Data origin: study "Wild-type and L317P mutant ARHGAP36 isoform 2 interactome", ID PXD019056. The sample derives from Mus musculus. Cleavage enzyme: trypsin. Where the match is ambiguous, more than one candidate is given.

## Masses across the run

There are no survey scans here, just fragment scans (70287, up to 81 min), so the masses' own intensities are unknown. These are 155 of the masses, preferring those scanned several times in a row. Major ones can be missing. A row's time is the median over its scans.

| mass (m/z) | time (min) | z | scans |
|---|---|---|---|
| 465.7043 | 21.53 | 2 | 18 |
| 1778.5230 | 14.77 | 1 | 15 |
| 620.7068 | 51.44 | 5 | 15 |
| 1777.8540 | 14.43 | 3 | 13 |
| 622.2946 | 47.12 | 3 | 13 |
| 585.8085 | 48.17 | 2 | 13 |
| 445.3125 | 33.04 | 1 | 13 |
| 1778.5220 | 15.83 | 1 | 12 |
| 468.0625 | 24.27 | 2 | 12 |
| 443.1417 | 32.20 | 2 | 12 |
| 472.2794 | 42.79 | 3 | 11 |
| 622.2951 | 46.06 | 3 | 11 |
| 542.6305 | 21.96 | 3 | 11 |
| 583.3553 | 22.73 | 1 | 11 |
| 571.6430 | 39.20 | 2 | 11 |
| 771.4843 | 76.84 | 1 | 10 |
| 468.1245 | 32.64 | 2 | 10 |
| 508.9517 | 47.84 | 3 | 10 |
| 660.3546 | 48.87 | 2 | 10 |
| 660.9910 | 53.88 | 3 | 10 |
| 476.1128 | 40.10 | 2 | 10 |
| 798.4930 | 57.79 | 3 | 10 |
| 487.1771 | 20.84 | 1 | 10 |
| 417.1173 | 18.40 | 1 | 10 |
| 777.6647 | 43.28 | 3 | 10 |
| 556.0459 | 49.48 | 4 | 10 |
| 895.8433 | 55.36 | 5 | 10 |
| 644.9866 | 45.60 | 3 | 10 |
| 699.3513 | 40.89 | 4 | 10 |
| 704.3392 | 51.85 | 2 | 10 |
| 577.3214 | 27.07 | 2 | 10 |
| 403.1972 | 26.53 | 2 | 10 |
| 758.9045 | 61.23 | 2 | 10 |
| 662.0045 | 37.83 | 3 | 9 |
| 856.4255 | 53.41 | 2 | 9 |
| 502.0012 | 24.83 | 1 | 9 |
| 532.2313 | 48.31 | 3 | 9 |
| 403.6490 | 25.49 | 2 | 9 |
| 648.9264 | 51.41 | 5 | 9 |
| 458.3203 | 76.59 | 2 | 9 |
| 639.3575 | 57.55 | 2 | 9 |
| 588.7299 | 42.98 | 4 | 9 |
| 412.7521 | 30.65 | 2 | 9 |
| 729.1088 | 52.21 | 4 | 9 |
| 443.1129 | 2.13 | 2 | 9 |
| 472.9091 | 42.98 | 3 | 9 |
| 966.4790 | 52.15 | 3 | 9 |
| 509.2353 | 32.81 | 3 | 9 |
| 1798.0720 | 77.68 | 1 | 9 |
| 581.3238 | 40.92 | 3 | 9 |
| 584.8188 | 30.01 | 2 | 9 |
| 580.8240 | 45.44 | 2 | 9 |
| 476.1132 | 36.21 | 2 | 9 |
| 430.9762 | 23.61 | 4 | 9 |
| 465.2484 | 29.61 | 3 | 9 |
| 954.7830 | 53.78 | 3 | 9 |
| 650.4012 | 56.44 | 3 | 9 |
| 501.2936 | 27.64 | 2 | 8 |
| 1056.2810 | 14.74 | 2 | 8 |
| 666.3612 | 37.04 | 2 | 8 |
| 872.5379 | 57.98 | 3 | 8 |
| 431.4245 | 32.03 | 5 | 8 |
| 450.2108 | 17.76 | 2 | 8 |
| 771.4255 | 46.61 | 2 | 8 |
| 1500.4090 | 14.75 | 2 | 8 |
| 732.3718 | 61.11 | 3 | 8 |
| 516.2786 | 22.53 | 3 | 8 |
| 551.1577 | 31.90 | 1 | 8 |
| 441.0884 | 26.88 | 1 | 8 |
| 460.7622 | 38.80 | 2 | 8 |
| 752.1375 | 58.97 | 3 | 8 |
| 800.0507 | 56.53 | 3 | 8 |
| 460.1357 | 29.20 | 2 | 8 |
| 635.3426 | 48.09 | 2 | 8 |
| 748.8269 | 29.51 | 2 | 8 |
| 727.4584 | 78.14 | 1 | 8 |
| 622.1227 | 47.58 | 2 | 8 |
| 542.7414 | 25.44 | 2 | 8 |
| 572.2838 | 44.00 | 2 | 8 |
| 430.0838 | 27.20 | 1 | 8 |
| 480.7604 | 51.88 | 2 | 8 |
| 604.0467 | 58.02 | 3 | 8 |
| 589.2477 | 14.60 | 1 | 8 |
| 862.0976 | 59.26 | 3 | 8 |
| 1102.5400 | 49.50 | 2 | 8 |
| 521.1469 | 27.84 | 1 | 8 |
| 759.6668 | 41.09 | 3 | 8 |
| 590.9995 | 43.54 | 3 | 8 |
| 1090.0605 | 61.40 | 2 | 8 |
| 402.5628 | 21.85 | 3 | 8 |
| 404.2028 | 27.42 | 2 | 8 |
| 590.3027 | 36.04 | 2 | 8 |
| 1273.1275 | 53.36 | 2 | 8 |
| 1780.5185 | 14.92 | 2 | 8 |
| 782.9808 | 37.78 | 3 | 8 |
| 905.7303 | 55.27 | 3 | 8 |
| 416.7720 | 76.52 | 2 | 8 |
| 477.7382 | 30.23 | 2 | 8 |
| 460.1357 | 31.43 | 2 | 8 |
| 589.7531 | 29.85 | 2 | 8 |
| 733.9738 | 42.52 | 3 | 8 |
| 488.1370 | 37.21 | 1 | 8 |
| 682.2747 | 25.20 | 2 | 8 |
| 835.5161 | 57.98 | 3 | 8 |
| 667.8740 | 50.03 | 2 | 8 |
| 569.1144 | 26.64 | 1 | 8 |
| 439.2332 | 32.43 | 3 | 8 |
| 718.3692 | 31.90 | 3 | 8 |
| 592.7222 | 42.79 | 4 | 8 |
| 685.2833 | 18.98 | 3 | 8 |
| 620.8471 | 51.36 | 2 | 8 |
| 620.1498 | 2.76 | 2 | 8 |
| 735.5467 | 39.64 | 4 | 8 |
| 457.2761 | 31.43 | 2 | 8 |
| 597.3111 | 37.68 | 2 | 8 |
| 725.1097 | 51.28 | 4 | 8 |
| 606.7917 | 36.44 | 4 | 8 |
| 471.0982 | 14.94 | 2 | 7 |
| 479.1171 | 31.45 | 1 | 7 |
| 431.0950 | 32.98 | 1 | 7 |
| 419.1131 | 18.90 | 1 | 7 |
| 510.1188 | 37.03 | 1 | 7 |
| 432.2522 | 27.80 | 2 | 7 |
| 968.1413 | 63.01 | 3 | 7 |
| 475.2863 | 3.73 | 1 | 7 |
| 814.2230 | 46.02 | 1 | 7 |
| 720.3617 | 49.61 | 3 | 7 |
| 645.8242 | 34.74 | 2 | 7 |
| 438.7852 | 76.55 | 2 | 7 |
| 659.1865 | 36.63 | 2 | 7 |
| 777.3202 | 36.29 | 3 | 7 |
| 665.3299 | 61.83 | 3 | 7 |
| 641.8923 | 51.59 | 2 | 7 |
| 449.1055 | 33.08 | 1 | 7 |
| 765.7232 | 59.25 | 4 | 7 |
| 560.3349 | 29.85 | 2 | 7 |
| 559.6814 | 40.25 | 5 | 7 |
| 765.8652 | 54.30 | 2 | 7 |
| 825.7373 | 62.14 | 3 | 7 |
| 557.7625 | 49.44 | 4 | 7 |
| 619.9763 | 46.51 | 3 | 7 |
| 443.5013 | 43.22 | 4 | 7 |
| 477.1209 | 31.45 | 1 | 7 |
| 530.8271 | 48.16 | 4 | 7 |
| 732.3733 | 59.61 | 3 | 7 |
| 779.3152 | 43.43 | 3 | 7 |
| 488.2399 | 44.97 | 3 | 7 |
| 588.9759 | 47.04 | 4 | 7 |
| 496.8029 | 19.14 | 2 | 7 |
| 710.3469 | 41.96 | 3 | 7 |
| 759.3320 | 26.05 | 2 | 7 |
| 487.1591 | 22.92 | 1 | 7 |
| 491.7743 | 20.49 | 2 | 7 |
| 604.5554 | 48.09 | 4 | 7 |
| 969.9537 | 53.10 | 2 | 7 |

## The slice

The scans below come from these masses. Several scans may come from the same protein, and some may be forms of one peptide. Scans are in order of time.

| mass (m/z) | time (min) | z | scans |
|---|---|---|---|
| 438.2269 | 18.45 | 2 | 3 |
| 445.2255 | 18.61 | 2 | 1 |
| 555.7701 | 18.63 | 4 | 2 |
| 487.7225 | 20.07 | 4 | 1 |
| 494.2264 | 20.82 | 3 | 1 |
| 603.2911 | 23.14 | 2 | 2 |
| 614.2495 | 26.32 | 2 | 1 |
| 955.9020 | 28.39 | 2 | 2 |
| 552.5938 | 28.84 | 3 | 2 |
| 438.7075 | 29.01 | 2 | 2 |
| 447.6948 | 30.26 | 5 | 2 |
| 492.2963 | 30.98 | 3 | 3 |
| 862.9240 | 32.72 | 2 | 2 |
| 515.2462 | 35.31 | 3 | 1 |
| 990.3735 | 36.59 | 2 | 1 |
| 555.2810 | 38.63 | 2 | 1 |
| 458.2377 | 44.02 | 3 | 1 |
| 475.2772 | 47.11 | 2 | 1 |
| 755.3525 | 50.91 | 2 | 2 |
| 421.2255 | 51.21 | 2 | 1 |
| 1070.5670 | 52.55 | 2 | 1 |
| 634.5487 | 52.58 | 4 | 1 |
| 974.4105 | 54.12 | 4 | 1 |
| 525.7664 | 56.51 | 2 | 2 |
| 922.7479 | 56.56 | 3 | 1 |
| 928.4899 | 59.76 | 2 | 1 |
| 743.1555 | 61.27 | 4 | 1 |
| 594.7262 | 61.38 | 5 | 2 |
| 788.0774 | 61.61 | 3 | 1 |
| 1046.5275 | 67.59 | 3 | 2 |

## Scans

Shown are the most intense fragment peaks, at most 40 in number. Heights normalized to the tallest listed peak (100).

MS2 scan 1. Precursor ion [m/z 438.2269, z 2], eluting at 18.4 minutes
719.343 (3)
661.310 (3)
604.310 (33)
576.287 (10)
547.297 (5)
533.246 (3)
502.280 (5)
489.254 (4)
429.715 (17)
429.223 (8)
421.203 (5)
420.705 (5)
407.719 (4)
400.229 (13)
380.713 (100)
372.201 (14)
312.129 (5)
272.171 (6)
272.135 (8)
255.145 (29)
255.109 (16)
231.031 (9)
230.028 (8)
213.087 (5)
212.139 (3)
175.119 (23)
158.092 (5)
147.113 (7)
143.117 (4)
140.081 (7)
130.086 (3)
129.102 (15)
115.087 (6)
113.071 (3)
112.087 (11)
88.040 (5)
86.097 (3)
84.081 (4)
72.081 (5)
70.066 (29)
Labelled peaks: 380.713 (y7²⁺), 70.066 (imm(P)), 255.145 (y2-NH3), 175.119 (y1), 429.715 (precursor-NH3²⁺), 255.109 (b2-NH3), 372.201 (y7-NH3²⁺), 400.229 (y4), 112.087 (imm(R-NH3)), 272.135 (b2), 429.223 (precursor-H2O²⁺), 272.171 (y2), 88.040 (a1), 158.092 (y1-NH3), 547.297 (y5), 312.129 (b3-NH3), 533.246 (b5)
Ranked matches:
- DRGFGAPR (prob. 99%)

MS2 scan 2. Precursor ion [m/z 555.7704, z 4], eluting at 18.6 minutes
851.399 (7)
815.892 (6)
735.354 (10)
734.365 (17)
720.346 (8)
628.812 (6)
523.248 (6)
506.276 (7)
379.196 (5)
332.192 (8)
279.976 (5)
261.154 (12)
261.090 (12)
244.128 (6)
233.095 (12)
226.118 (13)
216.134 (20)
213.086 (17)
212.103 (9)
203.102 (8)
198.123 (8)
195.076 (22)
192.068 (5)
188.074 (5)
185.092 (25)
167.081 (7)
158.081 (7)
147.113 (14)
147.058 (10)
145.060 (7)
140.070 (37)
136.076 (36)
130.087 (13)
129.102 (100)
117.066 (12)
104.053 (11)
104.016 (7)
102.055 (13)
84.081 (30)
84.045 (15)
Labelled peaks: 129.102 (y1-H2O), 84.081 (imm(K-NH3)), 216.134 (b2), 734.365 (y15-NH3²⁺), 84.045 (imm(E-H2O)), 147.113 (y1), 102.055 (imm(E)), 130.087 (y1-NH3), 261.154 (y2), 104.053 (imm(M)), 198.123 (b2-H2O), 815.892 (b17²⁺), 244.128 (y2-NH3)
Ranked matches:
- KSTC(+71.04)SSAAPSAPAPAMTISENK (prob. 60%)

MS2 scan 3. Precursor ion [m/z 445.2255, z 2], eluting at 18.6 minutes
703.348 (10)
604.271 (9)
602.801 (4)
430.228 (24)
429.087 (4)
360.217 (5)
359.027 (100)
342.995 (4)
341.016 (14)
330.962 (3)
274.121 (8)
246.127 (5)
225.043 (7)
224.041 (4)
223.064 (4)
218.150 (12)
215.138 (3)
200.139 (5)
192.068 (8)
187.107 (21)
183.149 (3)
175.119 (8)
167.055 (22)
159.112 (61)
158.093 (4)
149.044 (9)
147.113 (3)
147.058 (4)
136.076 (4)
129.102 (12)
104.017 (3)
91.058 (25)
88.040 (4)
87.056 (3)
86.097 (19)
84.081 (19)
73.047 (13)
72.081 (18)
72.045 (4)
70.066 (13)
Labelled peaks: 159.112 (a2), 430.228 (y4), 187.107 (b2), 84.081 (imm(K-NH3)), 72.081 (imm(V)), 70.066 (imm(P)), 218.150 (y2), 129.102 (y1-H2O), 703.348 (y6), 604.271 (y5), 200.139 (y2-H2O), 88.040 (imm(D)), 147.113 (y1)
Ranked matches:
- SVVC(+71.04)PDAK (prob. 99%)

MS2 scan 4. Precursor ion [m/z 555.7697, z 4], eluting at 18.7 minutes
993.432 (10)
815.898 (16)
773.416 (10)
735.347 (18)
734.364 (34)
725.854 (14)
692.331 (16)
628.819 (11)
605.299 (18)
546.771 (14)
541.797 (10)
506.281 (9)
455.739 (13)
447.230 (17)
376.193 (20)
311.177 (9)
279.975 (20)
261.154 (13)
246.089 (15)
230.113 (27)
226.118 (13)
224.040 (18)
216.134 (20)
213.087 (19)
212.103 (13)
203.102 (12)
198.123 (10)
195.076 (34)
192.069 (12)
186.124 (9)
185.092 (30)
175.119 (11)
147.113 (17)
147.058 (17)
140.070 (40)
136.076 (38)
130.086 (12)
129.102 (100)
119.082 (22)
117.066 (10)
Labelled peaks: 129.102 (y1-H2O), 734.364 (y15-NH3²⁺), 230.113 (y4-H2O²⁺), 216.134 (b2), 147.113 (y1), 447.230 (y8²⁺), 815.898 (b17²⁺), 261.154 (y2), 130.086 (y1-NH3), 198.123 (b2-H2O)
Ranked matches:
- KSTC(+71.04)SSAAPSAPAPAMTISENK (prob. 60%)
- NMGFAAKAMKAVHENMDLNK (prob. 5%)
Likely co-fragmented peptide: TQEEGKDWSGTAGGSR, charge 3, m/z 555.92; its peaks: 175.119 (y1), 376.193 (y4), 605.299 (y7), 692.331 (y8), 993.432 (y10)

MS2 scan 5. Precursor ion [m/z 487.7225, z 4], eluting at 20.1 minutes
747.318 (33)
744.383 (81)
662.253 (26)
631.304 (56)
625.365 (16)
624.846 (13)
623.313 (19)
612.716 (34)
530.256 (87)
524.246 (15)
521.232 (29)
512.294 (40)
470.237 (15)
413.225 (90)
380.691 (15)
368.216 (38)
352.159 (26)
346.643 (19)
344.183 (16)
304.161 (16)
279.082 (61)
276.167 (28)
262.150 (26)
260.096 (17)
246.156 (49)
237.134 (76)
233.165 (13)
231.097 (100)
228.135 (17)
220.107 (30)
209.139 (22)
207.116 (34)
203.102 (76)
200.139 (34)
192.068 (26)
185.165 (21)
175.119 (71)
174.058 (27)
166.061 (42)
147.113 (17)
Labelled peaks: 413.225 (y3), 237.134 (b2), 175.119 (y1), 512.294 (y4), 207.116 (y3²⁺), 276.167 (y2), 662.253 (b11²⁺), 209.139 (a2)
Ranked matches:
- VHC(+71.04)C(+71.04)PHGASC(+71.04)DLVHTR (prob. 90%)

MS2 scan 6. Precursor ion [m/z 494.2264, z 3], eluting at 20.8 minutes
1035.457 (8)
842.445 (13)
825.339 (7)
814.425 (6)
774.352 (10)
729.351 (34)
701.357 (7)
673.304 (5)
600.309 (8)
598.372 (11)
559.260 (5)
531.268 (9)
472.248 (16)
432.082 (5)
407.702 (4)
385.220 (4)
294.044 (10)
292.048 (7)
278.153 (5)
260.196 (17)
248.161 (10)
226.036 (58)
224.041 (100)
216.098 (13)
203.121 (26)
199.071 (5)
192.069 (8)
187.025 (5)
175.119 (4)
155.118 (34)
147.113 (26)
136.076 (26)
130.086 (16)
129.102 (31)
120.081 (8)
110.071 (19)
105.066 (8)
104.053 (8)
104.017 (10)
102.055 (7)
Labelled peaks: 129.102 (y1-H2O), 203.121 (a2), 147.113 (y1), 110.071 (imm(H)), 130.086 (y1-NH3), 774.352 (y6), 248.161 (y2), 104.053 (imm(M)), 120.081 (imm(F)), 1035.457 (y8), 673.304 (y5), 559.260 (y4), 385.220 (y3)
Ranked matches:
- VMSQNFTNC(+71.04)HTK (prob. 99%)

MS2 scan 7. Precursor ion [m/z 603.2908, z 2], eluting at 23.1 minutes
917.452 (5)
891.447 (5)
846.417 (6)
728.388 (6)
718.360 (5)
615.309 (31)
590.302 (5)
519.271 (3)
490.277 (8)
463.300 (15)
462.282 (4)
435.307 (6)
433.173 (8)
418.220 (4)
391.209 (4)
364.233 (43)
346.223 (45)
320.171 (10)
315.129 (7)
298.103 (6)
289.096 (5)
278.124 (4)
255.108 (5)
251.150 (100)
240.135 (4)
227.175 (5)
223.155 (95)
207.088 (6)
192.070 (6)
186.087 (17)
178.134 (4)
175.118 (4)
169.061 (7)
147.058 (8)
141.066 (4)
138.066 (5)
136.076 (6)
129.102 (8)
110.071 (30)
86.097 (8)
Labelled peaks: 615.309 (y5), 186.087 (b2), 86.097 (imm(L/I)), 129.102 (y1-H2O), 169.061 (b2-NH3), 315.129 (b3), 136.076 (imm(Y)), 728.388 (y6), 298.103 (b3-NH3), 891.447 (y7)
Ranked matches:
- ANEYLPNQEK (prob. 90%)
Likely co-fragmented peptide: GGC(+71.04)AQQATGWR, charge 2, m/z 603.28; its peaks: 175.118 (y1), 289.096 (b3), 418.220 (y3), 590.302 (y5), 718.360 (y6), 846.417 (y7), 917.452 (y8)

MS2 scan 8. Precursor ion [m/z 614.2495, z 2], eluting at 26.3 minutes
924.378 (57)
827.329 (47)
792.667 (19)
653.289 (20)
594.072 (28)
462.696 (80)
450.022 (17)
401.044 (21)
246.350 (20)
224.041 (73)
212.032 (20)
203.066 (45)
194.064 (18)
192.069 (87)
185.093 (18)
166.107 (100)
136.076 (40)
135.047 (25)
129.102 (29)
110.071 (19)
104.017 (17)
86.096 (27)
Labelled peaks: 462.696 (y7²⁺), 924.378 (y7), 827.329 (y6), 203.066 (b2), 653.289 (y5)
Ranked matches:
- SDTPC(+71.04)DDFTR (prob. 90%)

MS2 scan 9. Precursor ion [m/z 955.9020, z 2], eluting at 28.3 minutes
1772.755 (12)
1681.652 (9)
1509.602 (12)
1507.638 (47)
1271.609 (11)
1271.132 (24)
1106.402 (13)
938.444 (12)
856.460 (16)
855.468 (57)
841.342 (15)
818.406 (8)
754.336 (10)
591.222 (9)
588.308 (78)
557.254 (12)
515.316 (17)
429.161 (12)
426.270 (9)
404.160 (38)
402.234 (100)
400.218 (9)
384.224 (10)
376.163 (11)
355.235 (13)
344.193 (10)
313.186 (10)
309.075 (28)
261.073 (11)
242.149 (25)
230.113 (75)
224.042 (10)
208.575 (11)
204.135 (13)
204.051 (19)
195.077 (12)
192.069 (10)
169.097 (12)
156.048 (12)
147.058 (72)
Labelled peaks: 402.234 (y4), 230.113 (b2), 1507.638 (y13), 404.160 (b3), 515.316 (y5), 841.342 (y14²⁺), 204.135 (y2), 376.163 (a3), 384.224 (y4-H2O), 591.222 (internal C(+71.04)C(+71.04)EL), 818.406 (y7)
Ranked matches:
- TQC(+71.04)PDDSTC(+71.04)C(+71.04)ELPTGK (prob. 90%)

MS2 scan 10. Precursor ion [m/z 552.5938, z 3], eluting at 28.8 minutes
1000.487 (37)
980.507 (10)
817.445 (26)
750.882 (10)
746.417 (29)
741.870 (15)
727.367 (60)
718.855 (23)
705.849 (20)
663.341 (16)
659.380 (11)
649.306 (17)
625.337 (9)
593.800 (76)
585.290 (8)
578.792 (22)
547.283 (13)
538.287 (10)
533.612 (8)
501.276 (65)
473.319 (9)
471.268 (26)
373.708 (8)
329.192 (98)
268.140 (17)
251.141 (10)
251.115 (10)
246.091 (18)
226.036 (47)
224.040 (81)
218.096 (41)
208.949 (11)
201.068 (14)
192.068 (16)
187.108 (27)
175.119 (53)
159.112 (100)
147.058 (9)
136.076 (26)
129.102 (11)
Labelled peaks: 175.119 (y1), 218.096 (a2), 746.417 (y7), 817.445 (y8), 136.076 (imm(Y)), 705.849 (y13²⁺), 246.091 (b2), 649.306 (y12²⁺), 659.380 (y6), 980.507 (y9), 473.319 (y4), 373.708 (y7²⁺)
Ranked matches:
- AC(+71.04)LDDSYASGEGLKR (prob. 99%)

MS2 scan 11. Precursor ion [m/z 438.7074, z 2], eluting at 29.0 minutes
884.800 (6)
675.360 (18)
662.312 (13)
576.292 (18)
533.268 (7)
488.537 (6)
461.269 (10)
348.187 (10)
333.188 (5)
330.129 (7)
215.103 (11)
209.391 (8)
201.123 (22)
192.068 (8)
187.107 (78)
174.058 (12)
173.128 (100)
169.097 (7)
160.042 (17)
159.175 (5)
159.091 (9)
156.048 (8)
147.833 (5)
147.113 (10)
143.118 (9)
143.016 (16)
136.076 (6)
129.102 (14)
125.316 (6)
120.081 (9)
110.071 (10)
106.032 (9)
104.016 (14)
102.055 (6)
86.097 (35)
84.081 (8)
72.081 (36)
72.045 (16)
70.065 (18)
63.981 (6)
Labelled peaks: 187.107 (a2), 72.081 (imm(V)), 129.102 (y1-H2O), 662.312 (y5), 215.103 (b2), 147.113 (y1), 159.091 (imm(W)), 84.081 (imm(K-NH3)), 330.129 (internal EEA), 533.268 (y4), 102.055 (imm(E)), 333.188 (y2)
Ranked matches:
- DVEEAWK (prob. 95%)

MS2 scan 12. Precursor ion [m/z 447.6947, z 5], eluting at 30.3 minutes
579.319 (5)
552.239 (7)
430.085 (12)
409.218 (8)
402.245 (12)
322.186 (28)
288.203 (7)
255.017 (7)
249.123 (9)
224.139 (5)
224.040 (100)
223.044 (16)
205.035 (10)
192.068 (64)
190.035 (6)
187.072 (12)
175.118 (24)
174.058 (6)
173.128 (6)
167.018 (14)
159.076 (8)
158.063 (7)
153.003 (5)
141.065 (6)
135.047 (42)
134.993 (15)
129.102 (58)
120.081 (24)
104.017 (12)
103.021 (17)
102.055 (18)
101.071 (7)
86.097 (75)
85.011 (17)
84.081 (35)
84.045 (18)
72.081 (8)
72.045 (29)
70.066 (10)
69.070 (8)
Labelled peaks: none made
Ranked matches: unassigned

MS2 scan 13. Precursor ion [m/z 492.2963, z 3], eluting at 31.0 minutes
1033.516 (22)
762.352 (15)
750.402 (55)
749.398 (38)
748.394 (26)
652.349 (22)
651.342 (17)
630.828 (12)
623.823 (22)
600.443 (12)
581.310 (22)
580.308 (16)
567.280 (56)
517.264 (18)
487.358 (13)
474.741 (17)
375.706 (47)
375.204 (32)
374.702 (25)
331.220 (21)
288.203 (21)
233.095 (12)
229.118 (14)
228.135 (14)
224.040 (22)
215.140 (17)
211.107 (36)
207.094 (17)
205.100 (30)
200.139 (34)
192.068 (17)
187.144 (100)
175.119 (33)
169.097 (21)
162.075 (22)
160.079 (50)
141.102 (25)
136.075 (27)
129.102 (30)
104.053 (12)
Labelled peaks: 129.102 (y1-H2O), 136.075 (imm(Y)), 762.352 (b6), 487.358 (y4), 600.443 (y5)
Ranked matches:
- AYRDQQLLVLKK (prob. 90%)

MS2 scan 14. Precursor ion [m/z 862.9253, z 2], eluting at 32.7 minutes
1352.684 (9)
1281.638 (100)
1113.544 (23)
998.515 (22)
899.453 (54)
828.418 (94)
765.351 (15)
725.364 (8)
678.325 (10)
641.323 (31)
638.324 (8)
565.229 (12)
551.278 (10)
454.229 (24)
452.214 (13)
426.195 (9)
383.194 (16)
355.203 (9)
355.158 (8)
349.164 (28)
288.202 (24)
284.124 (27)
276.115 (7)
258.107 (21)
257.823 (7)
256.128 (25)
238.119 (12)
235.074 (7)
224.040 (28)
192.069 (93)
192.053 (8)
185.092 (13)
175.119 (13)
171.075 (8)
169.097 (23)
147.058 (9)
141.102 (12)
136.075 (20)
Labelled peaks: 1281.638 (y12), 828.418 (y7), 899.453 (y8), 641.323 (y12²⁺), 284.124 (internal PAD), 256.128 (internal SPA), 454.229 (internal PADVA), 288.202 (y2), 1113.544 (y10), 169.097 (internal PA), 998.515 (y9), 258.107 (b3-H2O), 383.194 (internal PADV), 452.214 (internal PAPAD), 175.119 (y1), 185.092 (internal SP), 238.119 (internal SPA-H2O), 141.102 (internal PA-CO), 551.278 (internal PAPADV), 1352.684 (y13), 426.195 (b5-H2O), 725.364 (y14²⁺), 171.075 (b2-H2O), 355.158 (b4-H2O), 276.115 (b3)
Ranked matches:
- STSPAPADVAPAQEDLR (prob. 99%)

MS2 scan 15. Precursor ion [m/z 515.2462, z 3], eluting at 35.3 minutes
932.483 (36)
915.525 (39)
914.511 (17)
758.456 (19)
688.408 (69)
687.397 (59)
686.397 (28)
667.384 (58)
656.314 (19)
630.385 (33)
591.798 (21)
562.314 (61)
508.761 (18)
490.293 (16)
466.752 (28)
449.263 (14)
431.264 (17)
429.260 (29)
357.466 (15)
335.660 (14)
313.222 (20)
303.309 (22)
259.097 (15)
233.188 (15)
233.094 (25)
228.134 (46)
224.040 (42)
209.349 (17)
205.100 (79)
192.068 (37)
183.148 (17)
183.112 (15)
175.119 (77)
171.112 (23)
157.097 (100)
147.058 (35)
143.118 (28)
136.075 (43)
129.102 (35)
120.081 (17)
Labelled peaks: 205.100 (a2), 175.119 (y1), 136.075 (imm(Y)), 932.483 (y7), 630.385 (y5), 466.752 (y7²⁺), 233.094 (b2), 591.798 (y9²⁺), 656.314 (y10²⁺), 758.456 (y6)
Ranked matches:
- TMESYC(+71.04)QDVLKR (prob. 99%)

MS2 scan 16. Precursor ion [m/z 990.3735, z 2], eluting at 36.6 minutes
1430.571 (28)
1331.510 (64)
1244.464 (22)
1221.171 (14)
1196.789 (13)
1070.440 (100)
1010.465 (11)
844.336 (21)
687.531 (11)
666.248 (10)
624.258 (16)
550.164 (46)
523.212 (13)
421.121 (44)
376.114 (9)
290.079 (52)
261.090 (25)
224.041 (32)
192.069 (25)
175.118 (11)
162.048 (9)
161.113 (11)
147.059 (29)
Labelled peaks: 1070.440 (y8), 1331.510 (y10), 290.079 (b2), 550.164 (b4), 421.121 (b3), 147.059 (a1), 1430.571 (y11), 261.090 (internal ME), 1244.464 (y9), 844.336 (y6), 624.258 (y4), 523.212 (y3), 175.118 (y1), 376.114 (internal DME)
Ranked matches:
- C(+71.04)DMEVSC(+71.04)PEGYTC(+71.04)C(+71.04)R (prob. 99%)

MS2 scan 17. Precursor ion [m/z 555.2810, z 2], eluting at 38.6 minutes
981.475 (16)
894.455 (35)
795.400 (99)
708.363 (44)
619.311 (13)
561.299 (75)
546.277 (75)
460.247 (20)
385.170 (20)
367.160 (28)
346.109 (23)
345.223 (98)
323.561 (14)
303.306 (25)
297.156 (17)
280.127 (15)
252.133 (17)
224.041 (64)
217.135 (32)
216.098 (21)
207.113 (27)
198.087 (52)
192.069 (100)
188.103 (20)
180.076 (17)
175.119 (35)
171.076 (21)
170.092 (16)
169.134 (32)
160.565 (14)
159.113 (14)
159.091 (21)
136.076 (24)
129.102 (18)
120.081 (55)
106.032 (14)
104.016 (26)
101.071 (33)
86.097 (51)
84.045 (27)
Labelled peaks: 795.400 (y7), 345.223 (y3), 546.277 (precursor-H2O²⁺), 561.299 (y5), 120.081 (imm(F)), 198.087 (b2-H2O), 86.097 (imm(L/I)), 708.363 (y6), 175.119 (y1), 894.455 (y8), 101.071 (a1), 84.045 (imm(Q-NH3)), 216.098 (b2), 188.103 (a2), 385.170 (b4-NH3), 460.247 (y4), 297.156 (b3-H2O)
Ranked matches:
- QSVSFTDGLR (prob. 99%)

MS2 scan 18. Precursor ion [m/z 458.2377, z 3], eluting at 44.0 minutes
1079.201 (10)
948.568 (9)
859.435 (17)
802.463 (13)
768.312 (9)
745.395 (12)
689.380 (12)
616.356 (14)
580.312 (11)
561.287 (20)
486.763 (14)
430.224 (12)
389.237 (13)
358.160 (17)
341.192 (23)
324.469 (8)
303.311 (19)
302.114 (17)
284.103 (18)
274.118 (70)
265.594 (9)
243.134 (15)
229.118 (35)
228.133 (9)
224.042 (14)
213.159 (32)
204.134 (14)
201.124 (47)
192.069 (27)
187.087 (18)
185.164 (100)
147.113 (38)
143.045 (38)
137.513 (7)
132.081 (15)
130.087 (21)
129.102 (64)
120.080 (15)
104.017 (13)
Labelled peaks: 274.118 (a2), 129.102 (y1-H2O), 147.113 (y1), 341.192 (y3), 130.087 (y1-NH3), 284.103 (b2-H2O), 302.114 (b2), 859.435 (y7), 120.080 (imm(F)), 204.134 (y2), 486.763 (y8²⁺), 616.356 (y5), 430.224 (y7²⁺), 745.395 (y6)
Ranked matches:
- DWVLNEFKHGK (prob. 99%)

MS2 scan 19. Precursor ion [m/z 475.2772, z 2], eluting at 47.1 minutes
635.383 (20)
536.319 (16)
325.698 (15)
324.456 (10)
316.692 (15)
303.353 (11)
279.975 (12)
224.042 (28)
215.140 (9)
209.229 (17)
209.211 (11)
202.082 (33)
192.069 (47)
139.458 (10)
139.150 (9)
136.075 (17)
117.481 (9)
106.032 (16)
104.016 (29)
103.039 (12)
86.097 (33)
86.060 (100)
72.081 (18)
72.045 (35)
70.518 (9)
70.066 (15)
Labelled peaks: 202.082 (b2), 86.097 (imm(L/I)), 635.383 (y5), 72.081 (imm(V)), 536.319 (y4)
Ranked matches:
- SNLVFLTR (prob. 90%)

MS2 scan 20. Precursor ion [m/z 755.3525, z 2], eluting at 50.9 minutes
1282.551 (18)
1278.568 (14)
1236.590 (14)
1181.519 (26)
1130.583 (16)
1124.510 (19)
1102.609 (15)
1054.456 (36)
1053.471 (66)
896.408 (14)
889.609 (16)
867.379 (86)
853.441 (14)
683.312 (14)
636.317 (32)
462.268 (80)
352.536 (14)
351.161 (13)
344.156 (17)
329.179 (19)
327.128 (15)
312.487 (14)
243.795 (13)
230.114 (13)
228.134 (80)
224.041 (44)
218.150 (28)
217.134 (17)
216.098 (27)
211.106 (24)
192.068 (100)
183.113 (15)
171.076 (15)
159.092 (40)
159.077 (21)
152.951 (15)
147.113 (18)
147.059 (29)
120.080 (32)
Labelled peaks: 867.379 (y7), 228.134 (b2), 462.268 (y4), 1053.471 (y8), 159.092 (imm(W)), 636.317 (y5), 120.080 (imm(F)), 218.150 (y2), 216.098 (internal NT), 1181.519 (y10), 211.106 (b2-NH3), 159.077 (internal TG), 329.179 (b3), 1124.510 (y9), 1282.551 (y11), 147.113 (y1), 344.156 (internal NTGA), 683.312 (b7-NH3), 230.114 (internal TGA)
Ranked matches:
- LNTGAWGC(+71.04)C(+71.04)PFAK (prob. 99%)

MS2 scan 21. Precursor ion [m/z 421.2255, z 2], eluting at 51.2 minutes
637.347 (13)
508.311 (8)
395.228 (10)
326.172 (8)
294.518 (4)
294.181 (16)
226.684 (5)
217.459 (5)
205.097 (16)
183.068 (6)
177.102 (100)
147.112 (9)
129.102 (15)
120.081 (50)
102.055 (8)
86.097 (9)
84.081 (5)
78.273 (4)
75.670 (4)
Labelled peaks: 177.102 (a2), 120.081 (imm(F)), 294.181 (y2), 205.097 (b2), 129.102 (y1-H2O), 637.347 (y5), 395.228 (y3), 86.097 (imm(L/I)), 147.112 (y1), 508.311 (y4), 102.055 (imm(E)), 84.081 (imm(K-NH3))
Ranked matches:
- GFELTFK (prob. 99%)

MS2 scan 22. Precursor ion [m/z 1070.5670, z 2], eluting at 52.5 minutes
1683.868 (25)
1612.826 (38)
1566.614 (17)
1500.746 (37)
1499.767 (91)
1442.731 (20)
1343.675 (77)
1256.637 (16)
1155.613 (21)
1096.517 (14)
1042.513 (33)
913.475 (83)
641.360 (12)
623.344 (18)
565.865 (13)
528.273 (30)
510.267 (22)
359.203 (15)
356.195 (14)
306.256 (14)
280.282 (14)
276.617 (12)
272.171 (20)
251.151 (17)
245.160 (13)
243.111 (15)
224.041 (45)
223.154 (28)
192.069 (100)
Labelled peaks: 1499.767 (y14), 913.475 (y8), 1343.675 (y12), 1612.826 (y15), 1042.513 (y9), 528.273 (b6), 1683.868 (y16), 510.267 (b6-H2O), 1155.613 (y10), 272.171 (y2), 1442.731 (y13), 623.344 (b7-H2O), 1256.637 (y11), 359.203 (y3), 356.195 (b4), 641.360 (b7)
Ranked matches:
- LGGQTAIGVSTLEPEQSLSPR (prob. 99%)

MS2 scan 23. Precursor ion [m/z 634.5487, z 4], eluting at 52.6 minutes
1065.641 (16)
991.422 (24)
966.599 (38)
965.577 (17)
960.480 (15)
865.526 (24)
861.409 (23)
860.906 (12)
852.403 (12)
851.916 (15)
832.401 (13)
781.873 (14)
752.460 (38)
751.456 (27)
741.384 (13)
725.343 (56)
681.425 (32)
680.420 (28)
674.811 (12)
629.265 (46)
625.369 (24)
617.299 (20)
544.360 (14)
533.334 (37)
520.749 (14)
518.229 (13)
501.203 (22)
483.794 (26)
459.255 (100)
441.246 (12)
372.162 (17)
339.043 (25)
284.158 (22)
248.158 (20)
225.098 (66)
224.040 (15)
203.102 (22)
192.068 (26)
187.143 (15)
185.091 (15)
Labelled peaks: 459.255 (y4), 225.098 (b2), 725.343 (y12²⁺), 629.265 (b5), 861.409 (y7), 501.203 (b4), 248.158 (y2), 617.299 (y10²⁺), 372.162 (b3), 851.916 (y15-H2O²⁺), 960.480 (y8), 781.873 (y13²⁺), 832.401 (y14²⁺), 674.811 (y11²⁺), 860.906 (y15²⁺), 441.246 (y4-H2O), 852.403 (y15-NH3²⁺)
Ranked matches:
- SHFEQWGTLTDC(+71.04)VVMRDPNTK (prob. 99%)

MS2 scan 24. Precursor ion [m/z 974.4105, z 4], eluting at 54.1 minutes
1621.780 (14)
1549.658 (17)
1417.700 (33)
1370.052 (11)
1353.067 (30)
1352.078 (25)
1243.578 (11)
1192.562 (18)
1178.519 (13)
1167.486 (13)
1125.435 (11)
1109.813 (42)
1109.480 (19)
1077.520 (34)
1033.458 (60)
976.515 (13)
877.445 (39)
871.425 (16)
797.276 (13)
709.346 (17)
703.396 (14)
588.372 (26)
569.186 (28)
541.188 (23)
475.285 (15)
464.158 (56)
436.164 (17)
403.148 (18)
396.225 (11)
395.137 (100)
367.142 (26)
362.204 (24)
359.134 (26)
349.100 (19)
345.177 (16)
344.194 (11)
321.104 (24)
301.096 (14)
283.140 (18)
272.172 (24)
Labelled peaks: 395.137 (b3), 1033.458 (y25³⁺), 1109.813 (y27³⁺ M+1), 877.445 (y7), 1417.700 (y12), 569.186 (b4), 367.142 (a3), 588.372 (y5), 1352.078 (y21²⁺), 362.204 (y3), 321.104 (internal C(+71.04)C(+71.04)-CO), 541.188 (a4), 349.100 (internal C(+71.04)C(+71.04)), 1109.480 (y27³⁺), 403.148 (internal C(+71.04)PM), 283.140 (internal PNA), 1549.658 (y25²⁺), 709.346 (y12²⁺), 345.177 (y3-NH3), 475.285 (y4), 703.396 (y6), 976.515 (y8), 1167.486 (y28³⁺), 797.276 (b6), 396.225 (internal PNAI), 344.194 (y3-H2O)
Ranked matches:
- YGC(+71.04)C(+71.04)PMPNAIC(+71.04)C(+71.04)SDHLHC(+71.04)C(+71.04)PQDTVC(+71.04)DLIQSK (prob. 90%)

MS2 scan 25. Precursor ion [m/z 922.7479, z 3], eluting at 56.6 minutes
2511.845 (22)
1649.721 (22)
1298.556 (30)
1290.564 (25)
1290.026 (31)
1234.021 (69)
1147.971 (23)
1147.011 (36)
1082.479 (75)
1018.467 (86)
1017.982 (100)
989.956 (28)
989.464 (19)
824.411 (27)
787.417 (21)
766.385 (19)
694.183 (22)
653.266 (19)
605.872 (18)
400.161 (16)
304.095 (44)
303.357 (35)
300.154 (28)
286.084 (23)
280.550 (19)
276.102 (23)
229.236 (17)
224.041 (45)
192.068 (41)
Labelled peaks: 1017.982 (y18²⁺), 1082.479 (y19²⁺), 1234.021 (y21²⁺), 304.095 (internal EC(+71.04)), 1147.011 (y20²⁺), 1290.026 (y22-NH3²⁺), 1298.556 (y22²⁺), 300.154 (b3), 286.084 (internal EC(+71.04)-H2O), 276.102 (internal EC(+71.04)-CO), 989.464 (y17²⁺), 766.385 (y13²⁺)
Ranked matches:
- AVEC(+71.04)EEGSEDDESLREMVELAAQR (prob. 90%)

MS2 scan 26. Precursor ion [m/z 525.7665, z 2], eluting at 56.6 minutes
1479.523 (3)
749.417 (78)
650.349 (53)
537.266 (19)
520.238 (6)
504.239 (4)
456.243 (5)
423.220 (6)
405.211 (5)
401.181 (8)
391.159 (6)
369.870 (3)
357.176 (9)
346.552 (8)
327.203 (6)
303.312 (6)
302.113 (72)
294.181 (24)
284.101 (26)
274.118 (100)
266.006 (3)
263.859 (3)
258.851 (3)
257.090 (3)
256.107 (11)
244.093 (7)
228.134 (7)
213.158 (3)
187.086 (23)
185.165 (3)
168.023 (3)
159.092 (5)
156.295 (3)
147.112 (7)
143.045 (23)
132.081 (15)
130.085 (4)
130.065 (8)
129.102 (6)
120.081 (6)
Against scan 18, this peptide measures about 322.17 Da lighter. Shared peaks include that scan's b2 and y1. Shifted by that mass: that scan's y5 to 294.181 (y2 here), y6 to 423.220 (y3 here), y7 to 537.266 (y4 here).
Labelled peaks: 274.118 (a2), 749.417 (y6), 302.113 (b2), 650.349 (y5), 284.101 (b2-H2O), 294.181 (y2), 537.266 (y4), 357.176 (internal LNE), 401.181 (b3), 147.112 (y1), 244.093 (internal NE), 228.134 (internal LN), 129.102 (y1-H2O), 423.220 (y3), 391.159 (internal NEF), 327.203 (internal VLN), 520.238 (y4-NH3), 120.081 (imm(F)), 456.243 (internal VLNE), 405.211 (y3-H2O), 159.092 (imm(W)), 130.085 (y1-NH3), 185.165 (internal VL-CO), 213.158 (internal VL)
Ranked matches:
- DWVLNEFK (prob. 99%)

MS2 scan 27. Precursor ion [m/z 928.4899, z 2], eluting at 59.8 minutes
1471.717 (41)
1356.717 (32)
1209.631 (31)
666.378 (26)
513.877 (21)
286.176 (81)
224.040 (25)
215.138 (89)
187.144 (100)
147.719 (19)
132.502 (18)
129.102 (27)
Labelled peaks: 187.144 (a2), 215.138 (b2), 286.176 (b3), 1471.717 (y12), 1209.631 (y10), 129.102 (y1-H2O), 666.378 (y5)
Ranked matches:
- TIAVDFSLDDIYDKIK (prob. 90%)

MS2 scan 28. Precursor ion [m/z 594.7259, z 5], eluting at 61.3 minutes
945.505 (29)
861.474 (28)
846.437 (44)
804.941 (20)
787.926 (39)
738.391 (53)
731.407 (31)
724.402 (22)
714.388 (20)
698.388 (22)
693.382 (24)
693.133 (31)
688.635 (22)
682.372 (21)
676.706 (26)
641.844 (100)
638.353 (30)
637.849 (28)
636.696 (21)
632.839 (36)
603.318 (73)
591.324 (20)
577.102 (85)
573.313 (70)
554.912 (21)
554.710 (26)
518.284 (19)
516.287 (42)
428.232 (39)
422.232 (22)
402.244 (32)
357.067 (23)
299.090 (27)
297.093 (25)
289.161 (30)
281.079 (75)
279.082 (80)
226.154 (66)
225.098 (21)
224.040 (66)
Labelled peaks: 641.844 (y11²⁺), 603.318 (y5), 573.313 (y10²⁺), 226.154 (internal PK), 738.391 (b13²⁺), 846.437 (y7), 516.287 (y4), 787.926 (b14²⁺), 428.232 (y11³⁺), 632.839 (y11-H2O²⁺), 402.244 (y3), 731.407 (y6), 289.161 (y2), 945.505 (y8), 861.474 (y15²⁺), 698.388 (y12²⁺), 636.696 (y17³⁺), 682.372 (y18³⁺), 225.098 (internal HS), 804.941 (y14²⁺), 591.324 (precursor-NH3⁵⁺), 714.388 (y6-NH3)
Ranked matches:
- SNPKVWNVHSVLNVLHSLVDKSNINR (prob. 99%)

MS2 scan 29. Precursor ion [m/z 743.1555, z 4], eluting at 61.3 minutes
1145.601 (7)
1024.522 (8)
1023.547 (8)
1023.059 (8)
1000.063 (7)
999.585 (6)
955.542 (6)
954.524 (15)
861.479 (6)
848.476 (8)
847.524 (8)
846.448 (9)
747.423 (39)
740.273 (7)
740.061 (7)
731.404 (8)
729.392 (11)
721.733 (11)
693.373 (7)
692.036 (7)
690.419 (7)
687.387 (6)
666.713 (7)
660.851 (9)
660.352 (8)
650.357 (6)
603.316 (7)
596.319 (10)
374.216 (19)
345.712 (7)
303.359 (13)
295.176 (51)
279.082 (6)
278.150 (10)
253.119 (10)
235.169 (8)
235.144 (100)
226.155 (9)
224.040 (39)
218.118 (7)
Same neutral mass as scan 28, in a different charge state and at about the same time. Recurring here: that scan's y5, y6, y7 and y15²⁺.
Labelled peaks: 954.524 (y17²⁺), 729.392 (b13-H2O²⁺), 846.448 (y7), 848.476 (y22³⁺), 1023.059 (y18²⁺), 731.404 (y6), 603.316 (y5), 1145.601 (y10), 861.479 (y15²⁺)
Ranked matches:
- SNPKVWNVHSVLNVLHSLVDKSNINR (prob. 90%)

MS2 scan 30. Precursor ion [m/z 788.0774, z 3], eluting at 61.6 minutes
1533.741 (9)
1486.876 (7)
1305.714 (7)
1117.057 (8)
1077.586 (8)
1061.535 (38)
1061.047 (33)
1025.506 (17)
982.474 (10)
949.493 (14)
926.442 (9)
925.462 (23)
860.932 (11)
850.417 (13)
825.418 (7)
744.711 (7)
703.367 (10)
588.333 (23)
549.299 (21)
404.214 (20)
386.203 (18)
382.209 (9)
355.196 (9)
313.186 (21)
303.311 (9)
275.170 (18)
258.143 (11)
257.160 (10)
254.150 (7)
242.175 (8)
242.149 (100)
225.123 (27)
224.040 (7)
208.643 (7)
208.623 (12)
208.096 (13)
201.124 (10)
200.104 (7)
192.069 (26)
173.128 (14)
Labelled peaks: 242.149 (b2), 1061.047 (y19²⁺), 225.123 (b2-NH3), 588.333 (y5), 925.462 (y16²⁺), 313.186 (b3), 404.214 (y3), 386.203 (y3-H2O), 275.170 (y2), 1025.506 (y18²⁺), 949.493 (y8), 173.128 (internal SI-CO), 850.417 (y7), 860.932 (y15²⁺), 258.143 (y2-NH3), 201.124 (internal SI), 257.160 (y2-H2O), 703.367 (y6), 382.209 (b4-H2O), 1077.586 (y9), 825.418 (y14²⁺), 200.104 (internal QA), 1305.714 (y11)
Ranked matches:
- LQASIEASQELDKVFDAIEQK (prob. 99%)

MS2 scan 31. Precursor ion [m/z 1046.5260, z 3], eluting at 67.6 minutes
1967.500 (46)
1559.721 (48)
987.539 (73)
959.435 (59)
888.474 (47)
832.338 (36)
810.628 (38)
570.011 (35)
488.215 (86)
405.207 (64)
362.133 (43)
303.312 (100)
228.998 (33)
Labelled peaks: 488.215 (b5), 987.539 (y9), 405.207 (y4), 1559.721 (b15), 888.474 (y8)
Ranked matches:
- VGEMAPPNAYTVTDLVEYSIVIEQLSNGK (prob. 60%)

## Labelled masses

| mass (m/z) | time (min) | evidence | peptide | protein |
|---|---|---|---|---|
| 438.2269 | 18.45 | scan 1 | DRGFGAPR | Ddx5 |
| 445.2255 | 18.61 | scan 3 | SVVC(+71.04)PDAK | Grn |
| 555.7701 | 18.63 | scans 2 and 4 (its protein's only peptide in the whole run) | KSTC(+71.04)SSAAPSAPAPAMTISENK (uncertain) | Specc1l, if the peptide is right (rests on one peptide) |
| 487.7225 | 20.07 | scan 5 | VHC(+71.04)C(+71.04)PHGASC(+71.04)DLVHTR | Grn |
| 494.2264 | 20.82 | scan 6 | VMSQNFTNC(+71.04)HTK | G3bp1 |
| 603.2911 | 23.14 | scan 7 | ANEYLPNQEK | Farp2 |
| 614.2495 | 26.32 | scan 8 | SDTPC(+71.04)DDFTR | Grn |
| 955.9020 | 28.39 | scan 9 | TQC(+71.04)PDDSTC(+71.04)C(+71.04)ELPTGK | Grn |
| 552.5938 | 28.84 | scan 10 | AC(+71.04)LDDSYASGEGLKR | Iqsec1 |
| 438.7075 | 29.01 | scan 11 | DVEEAWK | Kif20a (or a close relative) |
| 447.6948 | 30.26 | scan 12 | unknown | - |
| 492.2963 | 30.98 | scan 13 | AYRDQQLLVLKK | Lpgat1 |
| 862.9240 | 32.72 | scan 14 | STSPAPADVAPAQEDLR | G3bp1 |
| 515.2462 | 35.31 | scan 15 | TMESYC(+71.04)QDVLKR | Gnl3l |
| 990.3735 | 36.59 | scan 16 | C(+71.04)DMEVSC(+71.04)PEGYTC(+71.04)C(+71.04)R | Grn |
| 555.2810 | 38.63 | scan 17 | QSVSFTDGLR | Farp2 |
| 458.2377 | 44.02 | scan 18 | DWVLNEFKHGK | Ddx5 |
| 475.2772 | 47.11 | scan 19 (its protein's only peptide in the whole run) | SNLVFLTR | Znf516 (rests on one peptide) |
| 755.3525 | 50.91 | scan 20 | LNTGAWGC(+71.04)C(+71.04)PFAK | Grn |
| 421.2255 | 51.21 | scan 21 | GFELTFK | Ddost |
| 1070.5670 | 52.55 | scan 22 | LGGQTAIGVSTLEPEQSLSPR | Farp2 |
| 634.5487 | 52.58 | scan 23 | SHFEQWGTLTDC(+71.04)VVMRDPNTK | Hnrnpa1 |
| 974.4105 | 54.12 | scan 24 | YGC(+71.04)C(+71.04)PMPNAIC(+71.04)C(+71.04)SDHLHC(+71.04)C(+71.04)PQDTVC(+71.04)DLIQSK | Grn |
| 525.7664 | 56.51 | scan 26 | DWVLNEFK | Ddx5 |
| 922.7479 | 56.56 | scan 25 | AVEC(+71.04)EEGSEDDESLREMVELAAQR | Cpsf3 |
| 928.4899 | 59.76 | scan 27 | TIAVDFSLDDIYDKIK | Hsd17b12 |
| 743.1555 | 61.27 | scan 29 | SNPKVWNVHSVLNVLHSLVDKSNINR | Eif3l |
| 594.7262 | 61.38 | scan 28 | SNPKVWNVHSVLNVLHSLVDKSNINR | Eif3l |
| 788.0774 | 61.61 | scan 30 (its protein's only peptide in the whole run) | LQASIEASQELDKVFDAIEQK | Inf2 (rests on one peptide) |
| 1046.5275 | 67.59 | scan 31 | VGEMAPPNAYTVTDLVEYSIVIEQLSNGK (uncertain) | a variant or close relative of Ddost, if the peptide is right |

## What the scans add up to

- Scans 1, 18 and 26: 3 peptides of Probable ATP-dependent RNA helicase DDX5 (Ddx5, Q61656). These scans cover residues 13-20 and 381-391 of its 614 residues.
- Scans 3, 5, 8, 9, 16, 20 and 24: 7 peptides of Progranulin (Grn, P28798). These scans cover residues 161-176, 204-258, 282-309 and 360-369 of its 589 residues.
- Scans 6 and 14: 2 peptides of Ras GTPase-activating protein-binding protein 1 (G3bp1, P97855). These scans cover residues 65-76 and 229-245 of its 465 residues.
- Scans 7, 17 and 22: 3 peptides of FERM, RhoGEF and pleckstrin domain protein 2 (Farp2, D3Z4C0). These scans cover residues 18-38, 186-195 and 386-395 of its 795 residues.